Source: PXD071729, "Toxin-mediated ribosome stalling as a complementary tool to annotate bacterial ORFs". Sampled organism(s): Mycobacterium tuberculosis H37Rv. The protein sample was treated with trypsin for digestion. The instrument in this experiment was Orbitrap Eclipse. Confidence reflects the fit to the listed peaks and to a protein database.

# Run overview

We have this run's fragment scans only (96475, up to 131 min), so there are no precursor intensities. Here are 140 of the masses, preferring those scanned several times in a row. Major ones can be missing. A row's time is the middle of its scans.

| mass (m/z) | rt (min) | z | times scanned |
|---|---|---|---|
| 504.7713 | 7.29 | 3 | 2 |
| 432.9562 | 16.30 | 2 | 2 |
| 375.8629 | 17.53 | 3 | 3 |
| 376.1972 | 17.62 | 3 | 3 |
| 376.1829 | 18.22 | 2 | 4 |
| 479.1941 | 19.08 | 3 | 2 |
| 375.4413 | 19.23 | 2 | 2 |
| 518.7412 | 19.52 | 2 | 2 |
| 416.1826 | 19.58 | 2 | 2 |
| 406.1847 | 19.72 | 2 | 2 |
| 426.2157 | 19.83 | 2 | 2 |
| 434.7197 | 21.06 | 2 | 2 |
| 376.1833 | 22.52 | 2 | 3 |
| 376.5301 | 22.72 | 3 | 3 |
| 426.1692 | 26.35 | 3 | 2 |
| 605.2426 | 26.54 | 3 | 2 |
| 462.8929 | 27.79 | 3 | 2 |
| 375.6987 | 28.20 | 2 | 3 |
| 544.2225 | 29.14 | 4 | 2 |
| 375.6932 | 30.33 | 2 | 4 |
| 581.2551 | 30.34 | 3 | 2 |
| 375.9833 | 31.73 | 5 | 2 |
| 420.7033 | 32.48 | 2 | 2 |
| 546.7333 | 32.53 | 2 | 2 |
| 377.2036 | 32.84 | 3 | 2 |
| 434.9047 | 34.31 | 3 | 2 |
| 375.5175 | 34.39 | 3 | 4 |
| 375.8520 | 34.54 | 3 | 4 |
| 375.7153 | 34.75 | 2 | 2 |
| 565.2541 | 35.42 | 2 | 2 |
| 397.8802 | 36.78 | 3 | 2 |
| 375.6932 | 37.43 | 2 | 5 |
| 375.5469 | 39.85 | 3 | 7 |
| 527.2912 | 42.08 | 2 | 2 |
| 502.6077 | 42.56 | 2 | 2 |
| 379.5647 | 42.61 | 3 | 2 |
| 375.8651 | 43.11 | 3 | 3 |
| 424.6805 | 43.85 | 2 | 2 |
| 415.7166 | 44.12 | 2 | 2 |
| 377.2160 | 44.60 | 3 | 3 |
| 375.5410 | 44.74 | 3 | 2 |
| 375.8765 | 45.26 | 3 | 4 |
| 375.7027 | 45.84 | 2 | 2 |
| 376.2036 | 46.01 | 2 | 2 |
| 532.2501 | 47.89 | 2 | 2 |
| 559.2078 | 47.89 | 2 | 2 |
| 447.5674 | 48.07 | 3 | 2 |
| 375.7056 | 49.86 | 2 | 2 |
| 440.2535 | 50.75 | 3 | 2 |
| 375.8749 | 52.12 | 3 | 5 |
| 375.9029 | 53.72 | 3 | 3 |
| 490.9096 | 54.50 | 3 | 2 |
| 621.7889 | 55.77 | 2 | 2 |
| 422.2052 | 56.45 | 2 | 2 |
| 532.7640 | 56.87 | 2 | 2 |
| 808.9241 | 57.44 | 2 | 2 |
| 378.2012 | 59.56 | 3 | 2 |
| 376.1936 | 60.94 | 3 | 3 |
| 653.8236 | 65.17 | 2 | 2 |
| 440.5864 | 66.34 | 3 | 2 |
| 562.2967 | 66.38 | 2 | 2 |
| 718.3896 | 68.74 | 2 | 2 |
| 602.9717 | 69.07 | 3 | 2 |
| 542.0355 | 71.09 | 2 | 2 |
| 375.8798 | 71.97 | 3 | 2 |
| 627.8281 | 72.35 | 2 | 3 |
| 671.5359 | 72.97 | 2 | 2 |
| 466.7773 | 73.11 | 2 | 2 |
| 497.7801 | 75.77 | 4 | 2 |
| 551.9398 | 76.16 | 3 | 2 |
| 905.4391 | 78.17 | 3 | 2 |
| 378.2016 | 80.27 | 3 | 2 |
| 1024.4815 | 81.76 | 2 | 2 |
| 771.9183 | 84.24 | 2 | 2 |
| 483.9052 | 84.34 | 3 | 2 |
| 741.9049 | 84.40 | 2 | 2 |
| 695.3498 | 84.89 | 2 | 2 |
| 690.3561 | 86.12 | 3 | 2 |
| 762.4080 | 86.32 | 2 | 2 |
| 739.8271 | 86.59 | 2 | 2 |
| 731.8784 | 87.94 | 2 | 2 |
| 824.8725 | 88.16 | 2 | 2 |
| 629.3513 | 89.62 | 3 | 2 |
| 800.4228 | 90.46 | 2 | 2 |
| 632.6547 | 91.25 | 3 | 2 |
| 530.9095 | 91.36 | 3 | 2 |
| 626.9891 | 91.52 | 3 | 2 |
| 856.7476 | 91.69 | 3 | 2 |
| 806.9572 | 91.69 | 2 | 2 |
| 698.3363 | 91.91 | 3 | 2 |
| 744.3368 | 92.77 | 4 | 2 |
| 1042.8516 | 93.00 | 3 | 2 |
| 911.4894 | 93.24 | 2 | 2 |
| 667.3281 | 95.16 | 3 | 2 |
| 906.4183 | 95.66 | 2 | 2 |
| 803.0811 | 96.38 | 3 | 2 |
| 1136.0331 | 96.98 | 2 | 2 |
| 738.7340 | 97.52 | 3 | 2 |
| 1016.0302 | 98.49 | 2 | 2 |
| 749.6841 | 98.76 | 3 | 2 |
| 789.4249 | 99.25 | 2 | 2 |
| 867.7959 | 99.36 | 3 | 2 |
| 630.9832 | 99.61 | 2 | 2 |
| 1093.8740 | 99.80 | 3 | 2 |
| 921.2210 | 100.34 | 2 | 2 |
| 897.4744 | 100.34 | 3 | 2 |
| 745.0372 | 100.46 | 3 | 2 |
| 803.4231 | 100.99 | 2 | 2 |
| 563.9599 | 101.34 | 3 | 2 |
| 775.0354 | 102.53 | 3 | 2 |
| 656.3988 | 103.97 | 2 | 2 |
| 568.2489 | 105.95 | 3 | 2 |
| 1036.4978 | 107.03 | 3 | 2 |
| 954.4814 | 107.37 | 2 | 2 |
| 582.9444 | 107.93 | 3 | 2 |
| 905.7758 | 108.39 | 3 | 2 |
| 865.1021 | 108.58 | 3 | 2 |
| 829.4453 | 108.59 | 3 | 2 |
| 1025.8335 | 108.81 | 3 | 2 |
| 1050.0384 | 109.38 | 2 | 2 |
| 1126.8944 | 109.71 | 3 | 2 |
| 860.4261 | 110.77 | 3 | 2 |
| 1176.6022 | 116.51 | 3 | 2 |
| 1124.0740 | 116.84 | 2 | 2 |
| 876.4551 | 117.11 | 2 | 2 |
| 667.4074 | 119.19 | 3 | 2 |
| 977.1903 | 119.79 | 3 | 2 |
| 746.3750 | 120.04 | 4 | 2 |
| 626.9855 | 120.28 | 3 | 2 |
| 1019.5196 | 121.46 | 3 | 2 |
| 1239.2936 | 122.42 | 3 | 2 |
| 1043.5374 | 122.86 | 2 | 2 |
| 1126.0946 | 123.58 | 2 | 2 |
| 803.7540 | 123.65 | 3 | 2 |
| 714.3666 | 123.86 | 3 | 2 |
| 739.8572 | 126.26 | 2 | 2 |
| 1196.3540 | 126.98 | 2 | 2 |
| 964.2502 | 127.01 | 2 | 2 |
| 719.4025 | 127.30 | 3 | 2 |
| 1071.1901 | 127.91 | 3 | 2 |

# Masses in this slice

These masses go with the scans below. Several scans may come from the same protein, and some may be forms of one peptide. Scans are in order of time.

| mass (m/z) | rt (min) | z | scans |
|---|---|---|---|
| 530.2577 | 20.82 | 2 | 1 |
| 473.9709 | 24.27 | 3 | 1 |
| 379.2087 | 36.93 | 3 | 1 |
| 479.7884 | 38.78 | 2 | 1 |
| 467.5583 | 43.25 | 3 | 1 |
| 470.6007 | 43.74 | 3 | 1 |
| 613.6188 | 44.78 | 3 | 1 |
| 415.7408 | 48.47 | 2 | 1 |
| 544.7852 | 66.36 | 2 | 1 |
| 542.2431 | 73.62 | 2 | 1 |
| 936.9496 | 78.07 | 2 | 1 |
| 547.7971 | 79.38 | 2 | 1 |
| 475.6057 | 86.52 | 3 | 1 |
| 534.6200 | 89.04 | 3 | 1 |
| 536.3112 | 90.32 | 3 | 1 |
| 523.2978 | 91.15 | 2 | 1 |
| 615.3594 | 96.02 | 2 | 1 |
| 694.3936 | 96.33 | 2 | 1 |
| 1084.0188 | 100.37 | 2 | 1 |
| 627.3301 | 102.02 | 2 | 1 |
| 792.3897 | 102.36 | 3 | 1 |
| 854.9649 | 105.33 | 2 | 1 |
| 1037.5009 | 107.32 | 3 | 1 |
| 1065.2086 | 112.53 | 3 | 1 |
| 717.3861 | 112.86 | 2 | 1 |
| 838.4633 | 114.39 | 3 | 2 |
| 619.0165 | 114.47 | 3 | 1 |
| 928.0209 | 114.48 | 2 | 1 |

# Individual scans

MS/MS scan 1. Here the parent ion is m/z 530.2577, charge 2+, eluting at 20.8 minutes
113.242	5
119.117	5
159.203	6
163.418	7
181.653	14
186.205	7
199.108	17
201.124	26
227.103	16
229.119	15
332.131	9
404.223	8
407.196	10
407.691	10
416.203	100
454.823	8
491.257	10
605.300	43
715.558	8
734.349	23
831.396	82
Candidate: VEPENSASAR (confidence 0.99)
From: Bifunctional AAC/APH (Rv3225c, O05841)
Peak annotations: y4 = 404.223, y5 = 491.257, y6 = 605.300, y7 = 734.349, y8 = 831.396, y8++ = 416.203, b2 = 229.119, y8-H2O++ = 407.196, y8-NH3++ = 407.691, a2 = 201.124, int EP-CO = 199.108, int EP = 227.103

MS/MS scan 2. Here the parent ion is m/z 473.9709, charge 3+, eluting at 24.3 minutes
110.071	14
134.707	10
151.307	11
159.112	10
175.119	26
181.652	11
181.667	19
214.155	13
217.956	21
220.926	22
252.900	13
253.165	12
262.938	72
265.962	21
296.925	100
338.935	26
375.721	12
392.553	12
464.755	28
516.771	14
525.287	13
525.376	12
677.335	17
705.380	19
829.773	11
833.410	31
Candidate: no peptide assigned

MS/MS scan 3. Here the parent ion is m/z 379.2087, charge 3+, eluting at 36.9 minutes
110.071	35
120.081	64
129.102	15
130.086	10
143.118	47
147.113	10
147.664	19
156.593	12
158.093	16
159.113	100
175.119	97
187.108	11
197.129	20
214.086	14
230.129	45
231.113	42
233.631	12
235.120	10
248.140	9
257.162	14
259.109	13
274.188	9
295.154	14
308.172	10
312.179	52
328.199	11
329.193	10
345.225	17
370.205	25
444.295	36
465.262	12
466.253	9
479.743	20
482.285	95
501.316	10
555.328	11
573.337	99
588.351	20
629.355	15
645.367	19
Candidate: not identified

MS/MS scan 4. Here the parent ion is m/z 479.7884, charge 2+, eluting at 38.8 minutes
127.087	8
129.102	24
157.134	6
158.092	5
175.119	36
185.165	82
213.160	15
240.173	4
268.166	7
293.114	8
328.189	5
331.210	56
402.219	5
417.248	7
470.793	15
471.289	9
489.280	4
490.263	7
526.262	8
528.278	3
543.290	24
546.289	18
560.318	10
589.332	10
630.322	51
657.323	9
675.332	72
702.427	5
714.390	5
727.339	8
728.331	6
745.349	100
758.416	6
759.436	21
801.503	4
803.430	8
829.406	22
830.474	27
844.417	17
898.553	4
Candidate: KAGLVISDR (confidence 0.99)
From: Possible transcriptional regulatory protein (Probably ArsR-family) (Rv2640c, I6Y1A7)
Peak annotations: y1 = 175.119, y4 = 490.263, y5 = 589.332, y7 = 759.436, y8 = 830.474, y1-NH3 = 158.092
Another precursor seems to contribute: LVDSPDGVR (2+, m/z 479.25): b2 = 213.160, b3 = 328.189, y3 = 331.210, y5 = 543.290, y6 = 630.322, y7 = 745.349, y8 = 844.417

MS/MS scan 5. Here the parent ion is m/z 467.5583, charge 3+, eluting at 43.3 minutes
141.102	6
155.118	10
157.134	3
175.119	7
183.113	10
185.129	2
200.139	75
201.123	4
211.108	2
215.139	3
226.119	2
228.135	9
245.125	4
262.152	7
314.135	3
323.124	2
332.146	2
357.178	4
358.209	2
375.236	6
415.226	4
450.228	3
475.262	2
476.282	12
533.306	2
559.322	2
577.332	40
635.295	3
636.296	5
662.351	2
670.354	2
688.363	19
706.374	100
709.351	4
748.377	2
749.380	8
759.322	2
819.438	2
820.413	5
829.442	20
Candidate: TGDVAVVDGSGMHR (confidence 0.60); alternatively something unlisted (confidence 0.40)
From: Probable fatty-acid-CoA ligase FadD36 (Fatty-acid-CoA synthetase) (Fatty-acid-CoA synthase) (fadD36, O05295), if the peptide is right
Peak annotations: y1 = 175.119, y7 = 759.322, y6-NH3++ = 314.135
Another precursor seems to contribute: NIETTISR (2+, m/z 467.25): b2 = 228.135, y2 = 262.152, b3 = 357.178, y3 = 375.236, y4 = 476.282, y5 = 577.332, y6 = 706.374

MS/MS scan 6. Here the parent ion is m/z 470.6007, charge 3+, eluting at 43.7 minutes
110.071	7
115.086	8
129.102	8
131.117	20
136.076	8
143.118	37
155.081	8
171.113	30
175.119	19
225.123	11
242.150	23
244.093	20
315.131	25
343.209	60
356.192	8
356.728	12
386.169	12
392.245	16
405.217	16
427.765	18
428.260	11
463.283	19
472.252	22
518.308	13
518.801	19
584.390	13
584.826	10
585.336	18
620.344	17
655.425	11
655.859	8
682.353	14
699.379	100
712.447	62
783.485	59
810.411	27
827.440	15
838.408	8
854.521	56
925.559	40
Candidate: VAADQAAAGALKPAR (confidence 0.99)
From: Probable fatty-acid-CoA ligase FadD36 (Fatty-acid-CoA synthetase) (Fatty-acid-CoA synthase) (fadD36, O05295)
Peak annotations: y1 = 175.119, y3 = 343.209, y5 = 584.390, y6 = 655.425, y7 = 712.447, y7++ = 356.728, y8 = 783.485, y8++ = 392.245, y9 = 854.521, y9++ = 427.765, y10 = 925.559, y10++ = 463.283, y12++ = 584.826, y13++ = 620.344, y14++ = 655.859, b2 = 171.113, b3 = 242.150, y11-NH3++ = 518.801, a2 = 143.118, int DQ = 244.093, int ADQ = 315.131, int AADQ = 386.169
Another precursor seems to contribute: LQNLEARP (2+, m/z 470.76): b3 = 356.192, y4 = 472.252, y5 = 585.336, y6 = 699.379, y7 = 827.440

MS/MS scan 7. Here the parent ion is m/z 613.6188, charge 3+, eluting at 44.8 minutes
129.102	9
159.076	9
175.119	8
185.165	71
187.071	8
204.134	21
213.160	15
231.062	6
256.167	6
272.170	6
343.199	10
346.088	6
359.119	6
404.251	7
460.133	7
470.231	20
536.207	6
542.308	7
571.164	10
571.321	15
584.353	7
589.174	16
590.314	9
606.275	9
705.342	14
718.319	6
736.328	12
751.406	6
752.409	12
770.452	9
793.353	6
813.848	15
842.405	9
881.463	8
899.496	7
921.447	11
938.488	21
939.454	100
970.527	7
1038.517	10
Candidate: LVDDDGGEVPHDGETVGK (confidence 0.90)
From: Probable fatty-acid-CoA ligase FadD36 (Fatty-acid-CoA synthetase) (Fatty-acid-CoA synthase) (fadD36, O05295)
Peak annotations: y2 = 204.134, y4 = 404.251, y6 = 590.314, y7 = 705.342, y8 = 842.405, y9 = 939.454, y9++ = 470.231, y10 = 1038.517, y16++ = 813.848, b2 = 213.160, y1-H2O = 129.102, y9-H2O = 921.447, a2 = 185.165, int GE-CO = 159.076, int GE = 187.071, int DD = 231.062, int DDD = 346.088, int DGGE = 359.119, int PHDGE = 536.207

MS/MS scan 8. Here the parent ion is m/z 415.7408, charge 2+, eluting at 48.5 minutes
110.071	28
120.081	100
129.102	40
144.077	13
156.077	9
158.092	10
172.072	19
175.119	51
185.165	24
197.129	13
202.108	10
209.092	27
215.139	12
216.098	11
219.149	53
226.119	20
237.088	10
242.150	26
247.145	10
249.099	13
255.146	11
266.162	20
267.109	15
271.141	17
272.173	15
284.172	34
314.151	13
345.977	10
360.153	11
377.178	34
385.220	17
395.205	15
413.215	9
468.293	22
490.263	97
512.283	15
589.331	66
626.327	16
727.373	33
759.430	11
Against scan 4, this peptide measures about 128.10 Da lighter. Shared peaks include that scan's y1, y4, y5 and y7.
Candidate: AGLVISDR (confidence 0.99)
From: Possible transcriptional regulatory protein (Probably ArsR-family) (Rv2640c, I6Y1A7)
Peak annotations: y1 = 175.119, y3 = 377.178, y4 = 490.263, y5 = 589.331, y7 = 759.430, b3 = 242.150, y1-NH3 = 158.092, y3-NH3 = 360.153
Another precursor seems to contribute: NGVFVTNVEHK (3+, m/z 415.22): b2 = 172.072, b3 = 271.141, y2 = 284.172, y3 = 413.215, y4 = 512.283, y5 = 626.327, y6 = 727.373

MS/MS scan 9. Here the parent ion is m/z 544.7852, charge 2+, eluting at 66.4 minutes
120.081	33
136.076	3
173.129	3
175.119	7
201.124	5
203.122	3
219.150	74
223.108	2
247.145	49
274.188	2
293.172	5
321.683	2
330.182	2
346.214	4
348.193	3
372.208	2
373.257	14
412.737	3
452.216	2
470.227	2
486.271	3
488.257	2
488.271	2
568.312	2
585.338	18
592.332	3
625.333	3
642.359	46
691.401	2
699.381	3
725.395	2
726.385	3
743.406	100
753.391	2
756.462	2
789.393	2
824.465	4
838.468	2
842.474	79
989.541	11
Candidate: YSFVSSSLAK (confidence 0.90)
From: Phosphopantetheine adenylyltransferase (coaD, P9WPA5)
Peak annotations: y6 = 592.332, y7 = 691.401, y8 = 838.468, y2-NH3 = 201.124, y5-NH3 = 488.271, a2 = 223.108, immonium F = 120.081, immonium Y = 136.076
Another precursor seems to contribute: VFVTGPDVVR (2+, m/z 544.81): y1 = 175.119, b2 = 247.145, y2 = 274.188, b3 = 346.214, y3 = 373.257, y5 = 585.338, y6 = 642.359, y7 = 743.406, y8 = 842.474, y9 = 989.541

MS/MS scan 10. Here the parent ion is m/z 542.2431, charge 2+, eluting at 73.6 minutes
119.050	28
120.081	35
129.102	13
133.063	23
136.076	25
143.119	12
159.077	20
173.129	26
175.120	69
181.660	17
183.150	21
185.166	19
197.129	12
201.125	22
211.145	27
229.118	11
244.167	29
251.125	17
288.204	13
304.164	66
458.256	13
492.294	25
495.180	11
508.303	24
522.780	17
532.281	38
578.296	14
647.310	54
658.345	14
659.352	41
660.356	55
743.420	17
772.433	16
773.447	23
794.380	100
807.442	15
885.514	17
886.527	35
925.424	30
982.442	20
Candidate: TGMFDLDER (confidence 0.99)
From: Phosphopantetheine adenylyltransferase (coaD, P9WPA5)
Peak annotations: y1 = 175.120, y2 = 304.164, y4 = 532.281, y5 = 647.310, y6 = 794.380, y7 = 925.424, y8 = 982.442, b2 = 159.077, immonium F = 120.081

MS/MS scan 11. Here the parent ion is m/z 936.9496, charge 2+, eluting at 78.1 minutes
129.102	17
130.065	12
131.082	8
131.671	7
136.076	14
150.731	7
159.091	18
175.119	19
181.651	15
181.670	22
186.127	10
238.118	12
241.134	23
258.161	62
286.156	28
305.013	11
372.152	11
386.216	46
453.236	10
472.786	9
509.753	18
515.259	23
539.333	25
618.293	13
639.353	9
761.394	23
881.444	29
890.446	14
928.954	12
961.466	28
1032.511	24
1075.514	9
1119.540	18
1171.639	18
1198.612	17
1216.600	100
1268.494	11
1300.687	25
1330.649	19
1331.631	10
Candidate: WVAGENPSAAEFVEPNR (confidence 0.99)
From: Bifunctional AAC/APH (Rv3225c, O05841)
Peak annotations: y1 = 175.119, y3 = 386.216, y4 = 515.259, y6 = 761.394, y7 = 890.446, y8 = 961.466, y9 = 1032.511, y10 = 1119.540, y11 = 1216.600, y12 = 1330.649, b2 = 286.156, a2 = 258.161, int AGEN = 372.152, immonium W = 159.091

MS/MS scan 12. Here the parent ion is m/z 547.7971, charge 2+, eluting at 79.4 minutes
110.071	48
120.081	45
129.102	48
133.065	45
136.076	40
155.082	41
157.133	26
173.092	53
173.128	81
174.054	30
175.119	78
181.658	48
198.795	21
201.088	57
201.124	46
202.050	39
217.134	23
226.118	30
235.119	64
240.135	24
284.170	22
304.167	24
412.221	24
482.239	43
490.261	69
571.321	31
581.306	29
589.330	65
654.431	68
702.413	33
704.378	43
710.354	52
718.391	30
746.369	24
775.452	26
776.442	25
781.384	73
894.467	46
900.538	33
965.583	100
Candidate: SLLAEVYSGR (confidence 0.99)
From: DUF5318 domain-containing protein (CAB90_00056, A0A2I7W2B8)
Peak annotations: y1 = 175.119, y4 = 482.239, y5 = 581.306, y6 = 710.354, y7 = 781.384, y8 = 894.467, b2 = 201.124, a2 = 173.128, immonium Y = 136.076

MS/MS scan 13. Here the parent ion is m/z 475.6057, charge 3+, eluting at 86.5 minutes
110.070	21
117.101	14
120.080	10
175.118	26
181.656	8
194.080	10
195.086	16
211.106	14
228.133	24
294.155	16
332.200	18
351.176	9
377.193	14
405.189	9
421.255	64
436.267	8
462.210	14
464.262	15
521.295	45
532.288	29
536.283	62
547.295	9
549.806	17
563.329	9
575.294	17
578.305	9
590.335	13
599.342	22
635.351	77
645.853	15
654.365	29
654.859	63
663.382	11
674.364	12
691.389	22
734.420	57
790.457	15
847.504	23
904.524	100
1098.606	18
Candidate: VQVGHGLVVDFVR (confidence 0.99)
From: Phosphopantetheine adenylyltransferase (coaD, P9WPA5)
Peak annotations: y1 = 175.118, y3 = 421.255, y4 = 536.283, y5 = 635.351, y6 = 734.420, y7 = 847.504, y8 = 904.524, y9++ = 521.295, y10 = 1098.606, y10++ = 549.806, y11++ = 599.342, b2 = 228.133, b6 = 578.305, b7 = 691.389, b8 = 790.457, y11-H2O++ = 590.335, y12-H2O++ = 654.365, y12-NH3++ = 654.859, b2-NH3 = 211.106, b7-NH3 = 674.364, int GH = 195.086, int VGH = 294.155, int VGHG = 351.176, immonium H = 110.070, immonium F = 120.080

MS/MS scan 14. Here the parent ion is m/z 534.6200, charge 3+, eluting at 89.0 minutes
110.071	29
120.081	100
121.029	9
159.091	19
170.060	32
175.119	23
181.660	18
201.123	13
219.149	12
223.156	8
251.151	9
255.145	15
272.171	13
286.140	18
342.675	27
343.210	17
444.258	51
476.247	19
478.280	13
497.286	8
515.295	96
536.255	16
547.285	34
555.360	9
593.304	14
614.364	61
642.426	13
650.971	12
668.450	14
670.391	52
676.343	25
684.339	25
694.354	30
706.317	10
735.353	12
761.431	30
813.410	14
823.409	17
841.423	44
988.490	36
Candidate: HIAGVDTFFVATAPR (confidence 0.99)
From: Phosphopantetheine adenylyltransferase (coaD, P9WPA5)
Peak annotations: y1 = 175.119, y2 = 272.171, y3 = 343.210, y4 = 444.258, y5 = 515.295, y6 = 614.364, y7 = 761.431, b2 = 251.151, b5 = 478.280, b6 = 593.304, b7 = 694.354, b8 = 841.423, b9 = 988.490, y2-NH3 = 255.145, y5-H2O = 497.286, b8-H2O = 823.409, a2 = 223.156, immonium H = 110.071, immonium F = 120.081

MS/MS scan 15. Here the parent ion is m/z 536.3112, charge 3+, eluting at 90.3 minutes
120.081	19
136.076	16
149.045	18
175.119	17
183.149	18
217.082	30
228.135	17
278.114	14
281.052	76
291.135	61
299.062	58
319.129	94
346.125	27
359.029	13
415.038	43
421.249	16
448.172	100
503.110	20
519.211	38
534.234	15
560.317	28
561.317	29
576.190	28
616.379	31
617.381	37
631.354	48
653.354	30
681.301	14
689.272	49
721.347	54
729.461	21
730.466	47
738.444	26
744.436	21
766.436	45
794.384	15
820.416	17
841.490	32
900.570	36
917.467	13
Candidate: RPGWVGLPLAGVQTR (confidence 0.90)
From: Probable fatty-acid-CoA ligase FadD36 (Fatty-acid-CoA synthetase) (Fatty-acid-CoA synthase) (fadD36, O05295)
Peak annotations: y1 = 175.119, y5 = 560.317, y6 = 631.354, y7 = 744.436, y8 = 841.490, y8++ = 421.249, b6 = 653.354, b7 = 766.436, a7 = 738.444

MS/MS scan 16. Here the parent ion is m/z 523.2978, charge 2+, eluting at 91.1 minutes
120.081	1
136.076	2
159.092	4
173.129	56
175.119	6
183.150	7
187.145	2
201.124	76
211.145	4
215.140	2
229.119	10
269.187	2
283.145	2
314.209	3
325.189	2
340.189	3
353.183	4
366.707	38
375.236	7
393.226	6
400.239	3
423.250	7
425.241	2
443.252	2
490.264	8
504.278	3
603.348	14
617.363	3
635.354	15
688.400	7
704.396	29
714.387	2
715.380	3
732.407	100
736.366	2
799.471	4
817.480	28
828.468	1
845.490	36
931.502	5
Candidate: IGWAIESLR as its M+1 isotope (confidence 0.90)
From: Bifunctional AAC/APH (Rv3225c, O05841)
Peak annotations: y1 = 175.119, y3 = 375.236, y4 = 504.278, y5 = 617.363, y6 = 688.400, y8 = 931.502, immonium W = 159.092

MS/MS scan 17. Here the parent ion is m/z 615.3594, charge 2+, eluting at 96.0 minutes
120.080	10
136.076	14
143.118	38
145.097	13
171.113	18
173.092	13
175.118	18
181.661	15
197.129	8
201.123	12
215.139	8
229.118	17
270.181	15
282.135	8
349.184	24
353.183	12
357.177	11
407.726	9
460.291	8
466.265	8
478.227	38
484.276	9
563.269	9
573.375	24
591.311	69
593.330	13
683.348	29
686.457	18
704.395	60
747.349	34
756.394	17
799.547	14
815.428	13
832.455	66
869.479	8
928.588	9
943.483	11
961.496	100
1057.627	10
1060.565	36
Candidate: TAEELILLATR (confidence 0.90)
From: DUF5318 domain-containing protein (CAB90_00056, A0A2I7W2B8)
Peak annotations: y1 = 175.118, y4 = 460.291, y5 = 573.375, y6 = 686.457, y7 = 799.547, y8 = 928.588, y9 = 1057.627, b2 = 173.092, a2 = 145.097
Another precursor seems to contribute: GLVEQLLESSR (2+, m/z 615.84): b2 = 171.113, b3 = 270.181, y3 = 349.184, y4 = 478.227, y5 = 591.311, y6 = 704.395, y7 = 832.455, y8 = 961.496, y9 = 1060.565

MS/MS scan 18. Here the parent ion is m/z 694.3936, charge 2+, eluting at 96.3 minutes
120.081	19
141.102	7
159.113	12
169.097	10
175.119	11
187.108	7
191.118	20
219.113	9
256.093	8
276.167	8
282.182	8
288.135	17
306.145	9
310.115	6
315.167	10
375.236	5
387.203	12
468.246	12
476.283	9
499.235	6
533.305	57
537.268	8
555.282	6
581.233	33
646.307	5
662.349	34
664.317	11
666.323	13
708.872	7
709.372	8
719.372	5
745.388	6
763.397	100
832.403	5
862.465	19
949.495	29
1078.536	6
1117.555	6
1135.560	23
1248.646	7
Candidate: TVAETIVGTIDLR (confidence 0.60); alternatively M[Oxidation]LRDIPGLTVTR (confidence 0.10); alternatively something unlisted (confidence 0.30)
The fragments do not clearly separate these candidates.
From: Bifunctional AAC/APH (Rv3225c, O05841), if the peptide is right
Peak annotations (first sequence): y1 = 175.119

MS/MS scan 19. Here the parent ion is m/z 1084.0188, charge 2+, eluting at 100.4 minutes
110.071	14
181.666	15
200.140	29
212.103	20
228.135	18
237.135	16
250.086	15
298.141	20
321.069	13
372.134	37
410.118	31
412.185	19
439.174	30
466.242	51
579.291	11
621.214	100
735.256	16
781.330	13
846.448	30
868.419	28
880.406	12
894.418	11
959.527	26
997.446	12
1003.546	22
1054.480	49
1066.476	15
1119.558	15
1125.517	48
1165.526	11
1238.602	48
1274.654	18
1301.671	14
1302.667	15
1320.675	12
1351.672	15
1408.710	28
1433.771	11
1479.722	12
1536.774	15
Candidate: VHPEALQALC[Carbamidomethyl]TVLNPNC[Carbamidomethyl]C[Carbamidomethyl]A (confidence 0.90)
From: Possible transcriptional regulatory protein (Probably ArsR-family) (Rv2640c, I6Y1A7)
Peak annotations: y2 = 250.086, y3 = 410.118, y5 = 621.214, y6 = 735.256, b2 = 237.135, b8 = 846.448, b9 = 959.527, b10 = 1119.558, b12-H2O = 1301.671, b12-NH3 = 1302.667, int PEA = 298.141, int PNC[Carbamidomethyl] = 372.134, immonium H = 110.071

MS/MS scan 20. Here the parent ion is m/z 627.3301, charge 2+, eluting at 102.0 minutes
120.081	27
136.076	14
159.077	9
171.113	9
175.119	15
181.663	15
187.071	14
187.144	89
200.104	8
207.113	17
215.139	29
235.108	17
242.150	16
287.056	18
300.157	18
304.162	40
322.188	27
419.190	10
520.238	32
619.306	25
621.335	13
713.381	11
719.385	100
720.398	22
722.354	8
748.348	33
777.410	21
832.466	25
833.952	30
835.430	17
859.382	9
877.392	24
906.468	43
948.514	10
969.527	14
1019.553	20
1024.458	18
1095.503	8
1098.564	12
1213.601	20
Candidate: YAIGEVLADFR (confidence 0.99)
From: Bifunctional AAC/APH (Rv3225c, O05841)
Peak annotations: y1 = 175.119, y2 = 322.188, y5 = 621.335, y6 = 720.398, y8 = 906.468, y9 = 1019.553, b2 = 235.108, a2 = 207.113, int AIG = 242.150, immonium F = 120.081, immonium Y = 136.076
Another precursor seems to contribute: DALAQASEAFEEVTDER (3+, m/z 627.62): b2 = 187.071, b3 = 300.157, y2 = 304.162, y3 = 419.190, y4 = 520.238, y5 = 619.306, y6 = 748.348, y7 = 877.392, y8 = 1024.458, y9 = 1095.503

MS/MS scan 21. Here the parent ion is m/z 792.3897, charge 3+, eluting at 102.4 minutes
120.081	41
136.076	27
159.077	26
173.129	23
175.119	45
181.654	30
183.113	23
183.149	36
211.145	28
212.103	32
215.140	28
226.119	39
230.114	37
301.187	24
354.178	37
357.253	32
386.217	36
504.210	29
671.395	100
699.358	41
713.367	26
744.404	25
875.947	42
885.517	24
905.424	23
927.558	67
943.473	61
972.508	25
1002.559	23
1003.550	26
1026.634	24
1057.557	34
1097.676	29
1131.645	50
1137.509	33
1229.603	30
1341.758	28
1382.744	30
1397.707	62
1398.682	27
Candidate: TGAVC[Carbamidomethyl]PGSFDPVTLGHVDIFER as its M+1 isotope (confidence 0.90)
From: Phosphopantetheine adenylyltransferase (coaD, P9WPA5)
Peak annotations: y1 = 175.119, y3++ = 226.119, y12 = 1382.744, y17++ = 943.473, b2 = 159.077, b3 = 230.114, b3-H2O = 212.103, int PGSFD = 504.210, immonium F = 120.081

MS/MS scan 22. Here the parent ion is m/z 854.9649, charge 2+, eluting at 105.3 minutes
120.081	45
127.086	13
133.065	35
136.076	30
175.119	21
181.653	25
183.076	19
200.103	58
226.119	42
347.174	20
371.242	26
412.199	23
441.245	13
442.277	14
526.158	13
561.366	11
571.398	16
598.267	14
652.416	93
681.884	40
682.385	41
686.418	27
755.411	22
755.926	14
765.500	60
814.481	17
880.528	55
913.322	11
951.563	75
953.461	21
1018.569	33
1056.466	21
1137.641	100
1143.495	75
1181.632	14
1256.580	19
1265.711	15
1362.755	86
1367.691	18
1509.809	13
Candidate: AQFPQWADLPIAPVR (confidence 0.99)
From: Bifunctional AAC/APH (Rv3225c, O05841)
Peak annotations: y1 = 175.119, y3 = 371.242, y4 = 442.277, y6 = 652.416, y7 = 765.500, y8 = 880.528, y9 = 951.563, y10 = 1137.641, y11 = 1265.711, y12 = 1362.755, y12++ = 681.884, y13 = 1509.809, y13++ = 755.411, b2 = 200.103, b3 = 347.174, b2-NH3 = 183.076, int PQ = 226.119, int PQW = 412.199, int PQWAD = 598.267, immonium F = 120.081, y12++ 13C = 682.385

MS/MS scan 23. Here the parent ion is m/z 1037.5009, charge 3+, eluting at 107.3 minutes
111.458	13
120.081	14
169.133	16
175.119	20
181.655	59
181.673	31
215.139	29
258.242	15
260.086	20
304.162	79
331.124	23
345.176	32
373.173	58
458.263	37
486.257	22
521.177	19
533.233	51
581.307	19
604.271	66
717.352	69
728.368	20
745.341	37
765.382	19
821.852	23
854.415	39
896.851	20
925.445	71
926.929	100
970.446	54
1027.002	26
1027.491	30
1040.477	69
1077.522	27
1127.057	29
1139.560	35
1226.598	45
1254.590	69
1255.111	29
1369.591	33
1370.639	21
Candidate: LSDGLSDGIVTLSPLC[Carbamidomethyl]LDDVDAHLAGGDER (confidence 0.99)
From: Bifunctional AAC/APH (Rv3225c, O05841)
Peak annotations: y1 = 175.119, y2 = 304.162, y5 = 533.233, y6 = 604.271, y7 = 717.352, y8 = 854.415, y9 = 925.445, y10 = 1040.477, y11 = 1139.560, y12 = 1254.590, y13 = 1369.591, y15++ = 821.852, y17++ = 926.929, y18++ = 970.446, y19++ = 1027.002, y20++ = 1077.522, y21++ = 1127.057, b4 = 373.173, b5 = 486.257, b8 = 745.341, a4 = 345.176, a5 = 458.263, int TL = 215.139, int SDG = 260.086

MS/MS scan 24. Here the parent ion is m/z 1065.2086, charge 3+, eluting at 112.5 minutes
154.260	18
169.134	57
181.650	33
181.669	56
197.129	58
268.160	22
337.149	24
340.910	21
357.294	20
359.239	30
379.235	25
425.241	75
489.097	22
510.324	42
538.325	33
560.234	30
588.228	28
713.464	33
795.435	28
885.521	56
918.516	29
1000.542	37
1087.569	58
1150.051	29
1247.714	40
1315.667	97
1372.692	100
Candidate: SLPVIDISAPVC[Carbamidomethyl]C[Carbamidomethyl]APVAAGPMSDGDALAVALR (confidence 0.90)
From: Possible transcriptional regulatory protein (Probably ArsR-family) (Rv2640c, I6Y1A7)
Peak annotations: y3 = 359.239, y7 = 713.464, y9 = 885.521, y10 = 1000.542, y11 = 1087.569, y13 = 1315.667, y14 = 1372.692, b5 = 510.324, b4-H2O = 379.235, int PV-CO = 169.134, int PV = 197.129, int PVID = 425.241, int PVIDI = 538.325, int PVC[Carbamidomethyl]C[Carbamidomethyl]A = 588.228

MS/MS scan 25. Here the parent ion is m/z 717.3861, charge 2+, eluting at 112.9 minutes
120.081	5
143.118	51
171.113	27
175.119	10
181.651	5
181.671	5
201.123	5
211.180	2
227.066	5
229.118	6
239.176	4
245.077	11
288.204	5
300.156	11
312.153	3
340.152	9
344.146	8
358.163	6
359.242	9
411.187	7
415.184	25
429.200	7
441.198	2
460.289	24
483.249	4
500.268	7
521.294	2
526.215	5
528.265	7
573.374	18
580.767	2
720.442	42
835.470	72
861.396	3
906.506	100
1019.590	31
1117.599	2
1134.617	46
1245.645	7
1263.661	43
Candidate: AVEDLADFITALR (confidence 0.99)
From: Bifunctional AAC/APH (Rv3225c, O05841)
Peak annotations: y1 = 175.119, y2 = 288.204, y3 = 359.242, y4 = 460.289, y5 = 573.374, y6 = 720.442, y7 = 835.470, y8 = 906.506, y9 = 1019.590, y10 = 1134.617, y11 = 1263.661, b2 = 171.113, b3 = 300.156, b4 = 415.184, b5 = 528.265, b8 = 861.396, y10-NH3 = 1117.599, y11-H2O = 1245.645, a2 = 143.118, int VE-CO = 201.123, int ED-H2O = 227.066, int VE = 229.118, int ED = 245.077, int EDL-H2O = 340.152, int VED = 344.146, int EDL = 358.163, int EDLA = 429.200, immonium F = 120.081

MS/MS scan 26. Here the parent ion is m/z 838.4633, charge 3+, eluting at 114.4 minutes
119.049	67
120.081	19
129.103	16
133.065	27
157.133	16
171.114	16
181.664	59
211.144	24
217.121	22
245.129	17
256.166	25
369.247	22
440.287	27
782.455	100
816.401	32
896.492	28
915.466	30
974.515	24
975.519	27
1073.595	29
Candidate: ALAIALIALPYYQDTNPPLAASAR (confidence 0.60); alternatively something unlisted (confidence 0.40)
From: Bifunctional AAC/APH (Rv3225c, O05841), if the peptide is right
Peak annotations: y8 = 782.455, y9 = 896.492, b3 = 256.166, b4 = 369.247, b5 = 440.287, y17-H2O++ = 915.466, a2 = 157.133

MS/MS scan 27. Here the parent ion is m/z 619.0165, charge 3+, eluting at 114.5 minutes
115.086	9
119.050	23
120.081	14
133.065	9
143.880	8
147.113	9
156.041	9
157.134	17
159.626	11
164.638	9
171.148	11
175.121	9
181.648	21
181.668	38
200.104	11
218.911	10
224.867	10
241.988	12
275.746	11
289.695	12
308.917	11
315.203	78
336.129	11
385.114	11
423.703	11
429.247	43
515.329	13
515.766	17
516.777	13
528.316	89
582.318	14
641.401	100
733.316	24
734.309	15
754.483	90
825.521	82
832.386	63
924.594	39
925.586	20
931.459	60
Candidate: AAAQFDEVVVAILVNPAK (confidence 0.99)
From: Phosphopantetheine adenylyltransferase (coaD, P9WPA5)
Peak annotations: y1 = 147.113, y3 = 315.203, y4 = 429.247, y5 = 528.316, y6 = 641.401, y7 = 754.483, y8 = 825.521, y9 = 924.594, b7 = 733.316, b8 = 832.386, b9 = 931.459, a2 = 115.086, int AQ = 200.104, immonium F = 120.081

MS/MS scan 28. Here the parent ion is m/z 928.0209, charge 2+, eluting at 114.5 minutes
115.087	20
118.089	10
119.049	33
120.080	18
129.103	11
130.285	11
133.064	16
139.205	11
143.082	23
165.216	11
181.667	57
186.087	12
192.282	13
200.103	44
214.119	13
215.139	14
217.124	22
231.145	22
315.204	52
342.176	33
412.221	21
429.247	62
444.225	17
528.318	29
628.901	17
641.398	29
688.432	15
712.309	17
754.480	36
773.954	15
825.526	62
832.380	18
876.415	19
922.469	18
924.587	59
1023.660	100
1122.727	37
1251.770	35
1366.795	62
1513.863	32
Same neutral mass as scan 27, in a different charge state and at about the same time. Shared peaks include that scan's b8, y3, y4, y5, y6, y7, y8 and y9.
Candidate: AAAQFDEVVVAILVNPAK (confidence 0.99)
From: Phosphopantetheine adenylyltransferase (coaD, P9WPA5)
Peak annotations: y3 = 315.204, y4 = 429.247, y5 = 528.318, y6 = 641.398, y7 = 754.480, y8 = 825.526, y9 = 924.587, y10 = 1023.660, y11 = 1122.727, y12 = 1251.770, y13 = 1366.795, y14 = 1513.863, b2 = 143.082, b3 = 214.119, b4 = 342.176, b8 = 832.380, y1-H2O = 129.103, y4-NH3 = 412.221, a2 = 115.087, int AQ = 200.103, immonium F = 120.080

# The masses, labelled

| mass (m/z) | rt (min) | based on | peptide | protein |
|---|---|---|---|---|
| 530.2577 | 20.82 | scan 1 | VEPENSASAR | Bifunctional AAC/APH (O05841) |
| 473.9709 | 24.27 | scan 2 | unknown | - |
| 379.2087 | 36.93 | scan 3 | unknown | - |
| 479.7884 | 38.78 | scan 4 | KAGLVISDR | Possible transcriptional regulatory protein (Probably ArsR-family) (I6Y1A7) |
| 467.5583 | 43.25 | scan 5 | TGDVAVVDGSGMHR (uncertain) | fadD36, if the peptide is right |
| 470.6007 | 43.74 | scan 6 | VAADQAAAGALKPAR | fadD36 |
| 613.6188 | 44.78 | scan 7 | LVDDDGGEVPHDGETVGK | fadD36 |
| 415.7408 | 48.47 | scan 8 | AGLVISDR | Possible transcriptional regulatory protein (Probably ArsR-family) (I6Y1A7) |
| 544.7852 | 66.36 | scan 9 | YSFVSSSLAK | coaD |
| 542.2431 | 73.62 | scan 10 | TGMFDLDER | coaD |
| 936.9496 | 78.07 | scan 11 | WVAGENPSAAEFVEPNR | Bifunctional AAC/APH (O05841) |
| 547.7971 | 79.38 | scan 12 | SLLAEVYSGR | DUF5318 domain-containing protein (A0A2I7W2B8) |
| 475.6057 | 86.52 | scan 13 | VQVGHGLVVDFVR | coaD |
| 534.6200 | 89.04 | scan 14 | HIAGVDTFFVATAPR | coaD |
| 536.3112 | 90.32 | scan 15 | RPGWVGLPLAGVQTR | fadD36 |
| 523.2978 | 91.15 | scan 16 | IGWAIESLR as its M+1 isotope | Bifunctional AAC/APH (O05841) |
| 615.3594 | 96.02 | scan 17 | TAEELILLATR | DUF5318 domain-containing protein (A0A2I7W2B8) |
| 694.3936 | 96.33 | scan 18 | TVAETIVGTIDLR (uncertain) | Bifunctional AAC/APH (O05841), if the peptide is right |
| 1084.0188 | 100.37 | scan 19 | VHPEALQALC[Carbamidomethyl]TVLNPNC[Carbamidomethyl]C[Carbamidomethyl]A | Possible transcriptional regulatory protein (Probably ArsR-family) (I6Y1A7) |
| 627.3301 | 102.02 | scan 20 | YAIGEVLADFR | Bifunctional AAC/APH (O05841) |
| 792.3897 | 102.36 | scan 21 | TGAVC[Carbamidomethyl]PGSFDPVTLGHVDIFER as its M+1 isotope | coaD |
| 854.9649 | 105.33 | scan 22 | AQFPQWADLPIAPVR | Bifunctional AAC/APH (O05841) |
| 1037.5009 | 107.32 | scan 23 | LSDGLSDGIVTLSPLC[Carbamidomethyl]LDDVDAHLAGGDER | Bifunctional AAC/APH (O05841) |
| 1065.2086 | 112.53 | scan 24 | SLPVIDISAPVC[Carbamidomethyl]C[Carbamidomethyl]APVAAGPMSDGDALAVALR | Possible transcriptional regulatory protein (Probably ArsR-family) (I6Y1A7) |
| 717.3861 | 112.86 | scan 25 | AVEDLADFITALR | Bifunctional AAC/APH (O05841) |
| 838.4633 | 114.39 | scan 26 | ALAIALIALPYYQDTNPPLAASAR (uncertain) | Bifunctional AAC/APH (O05841), if the peptide is right |
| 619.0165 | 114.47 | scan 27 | AAAQFDEVVVAILVNPAK | coaD |
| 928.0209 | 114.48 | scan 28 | AAAQFDEVVVAILVNPAK | coaD |

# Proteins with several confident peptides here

- Scans 1, 11, 16, 20, 22, 23 and 25: 7 peptides of Bifunctional AAC/APH (Rv3225c, O05841). These scans cover residues 6-35, 136-145, 195-209, 231-239, 278-307 and 457-467 of its 474 residues. Scans 18 and 26 may belong here too.
- Scans 4, 8, 19 and 24: 4 peptides of Possible transcriptional regulatory protein (Probably ArsR-family) (Rv2640c, I6Y1A7). These scans cover residues 4-35, 84-92 and 101-119 of its 119 residues.
- Scans 6, 7 and 15: 3 peptides of Probable fatty-acid-CoA ligase FadD36 (Fatty-acid-CoA synthetase) (Fatty-acid-CoA synthase) (fadD36, O05295). These scans cover residues 232-246 and 293-325 of its 473 residues. Scan 5 may belong here too.
- Scans 9, 10, 13, 14, 21, 27 and 28: 6 peptides of Phosphopantetheine adenylyltransferase (coaD, P9WPA5). These scans cover residues 2-50, 66-78 and 107-131 of its 161 residues.
- Scans 12 and 17: 2 peptides of DUF5318 domain-containing protein (CAB90_00056, A0A2I7W2B8). These scans cover residues 16-25 and 81-91 of its 144 residues.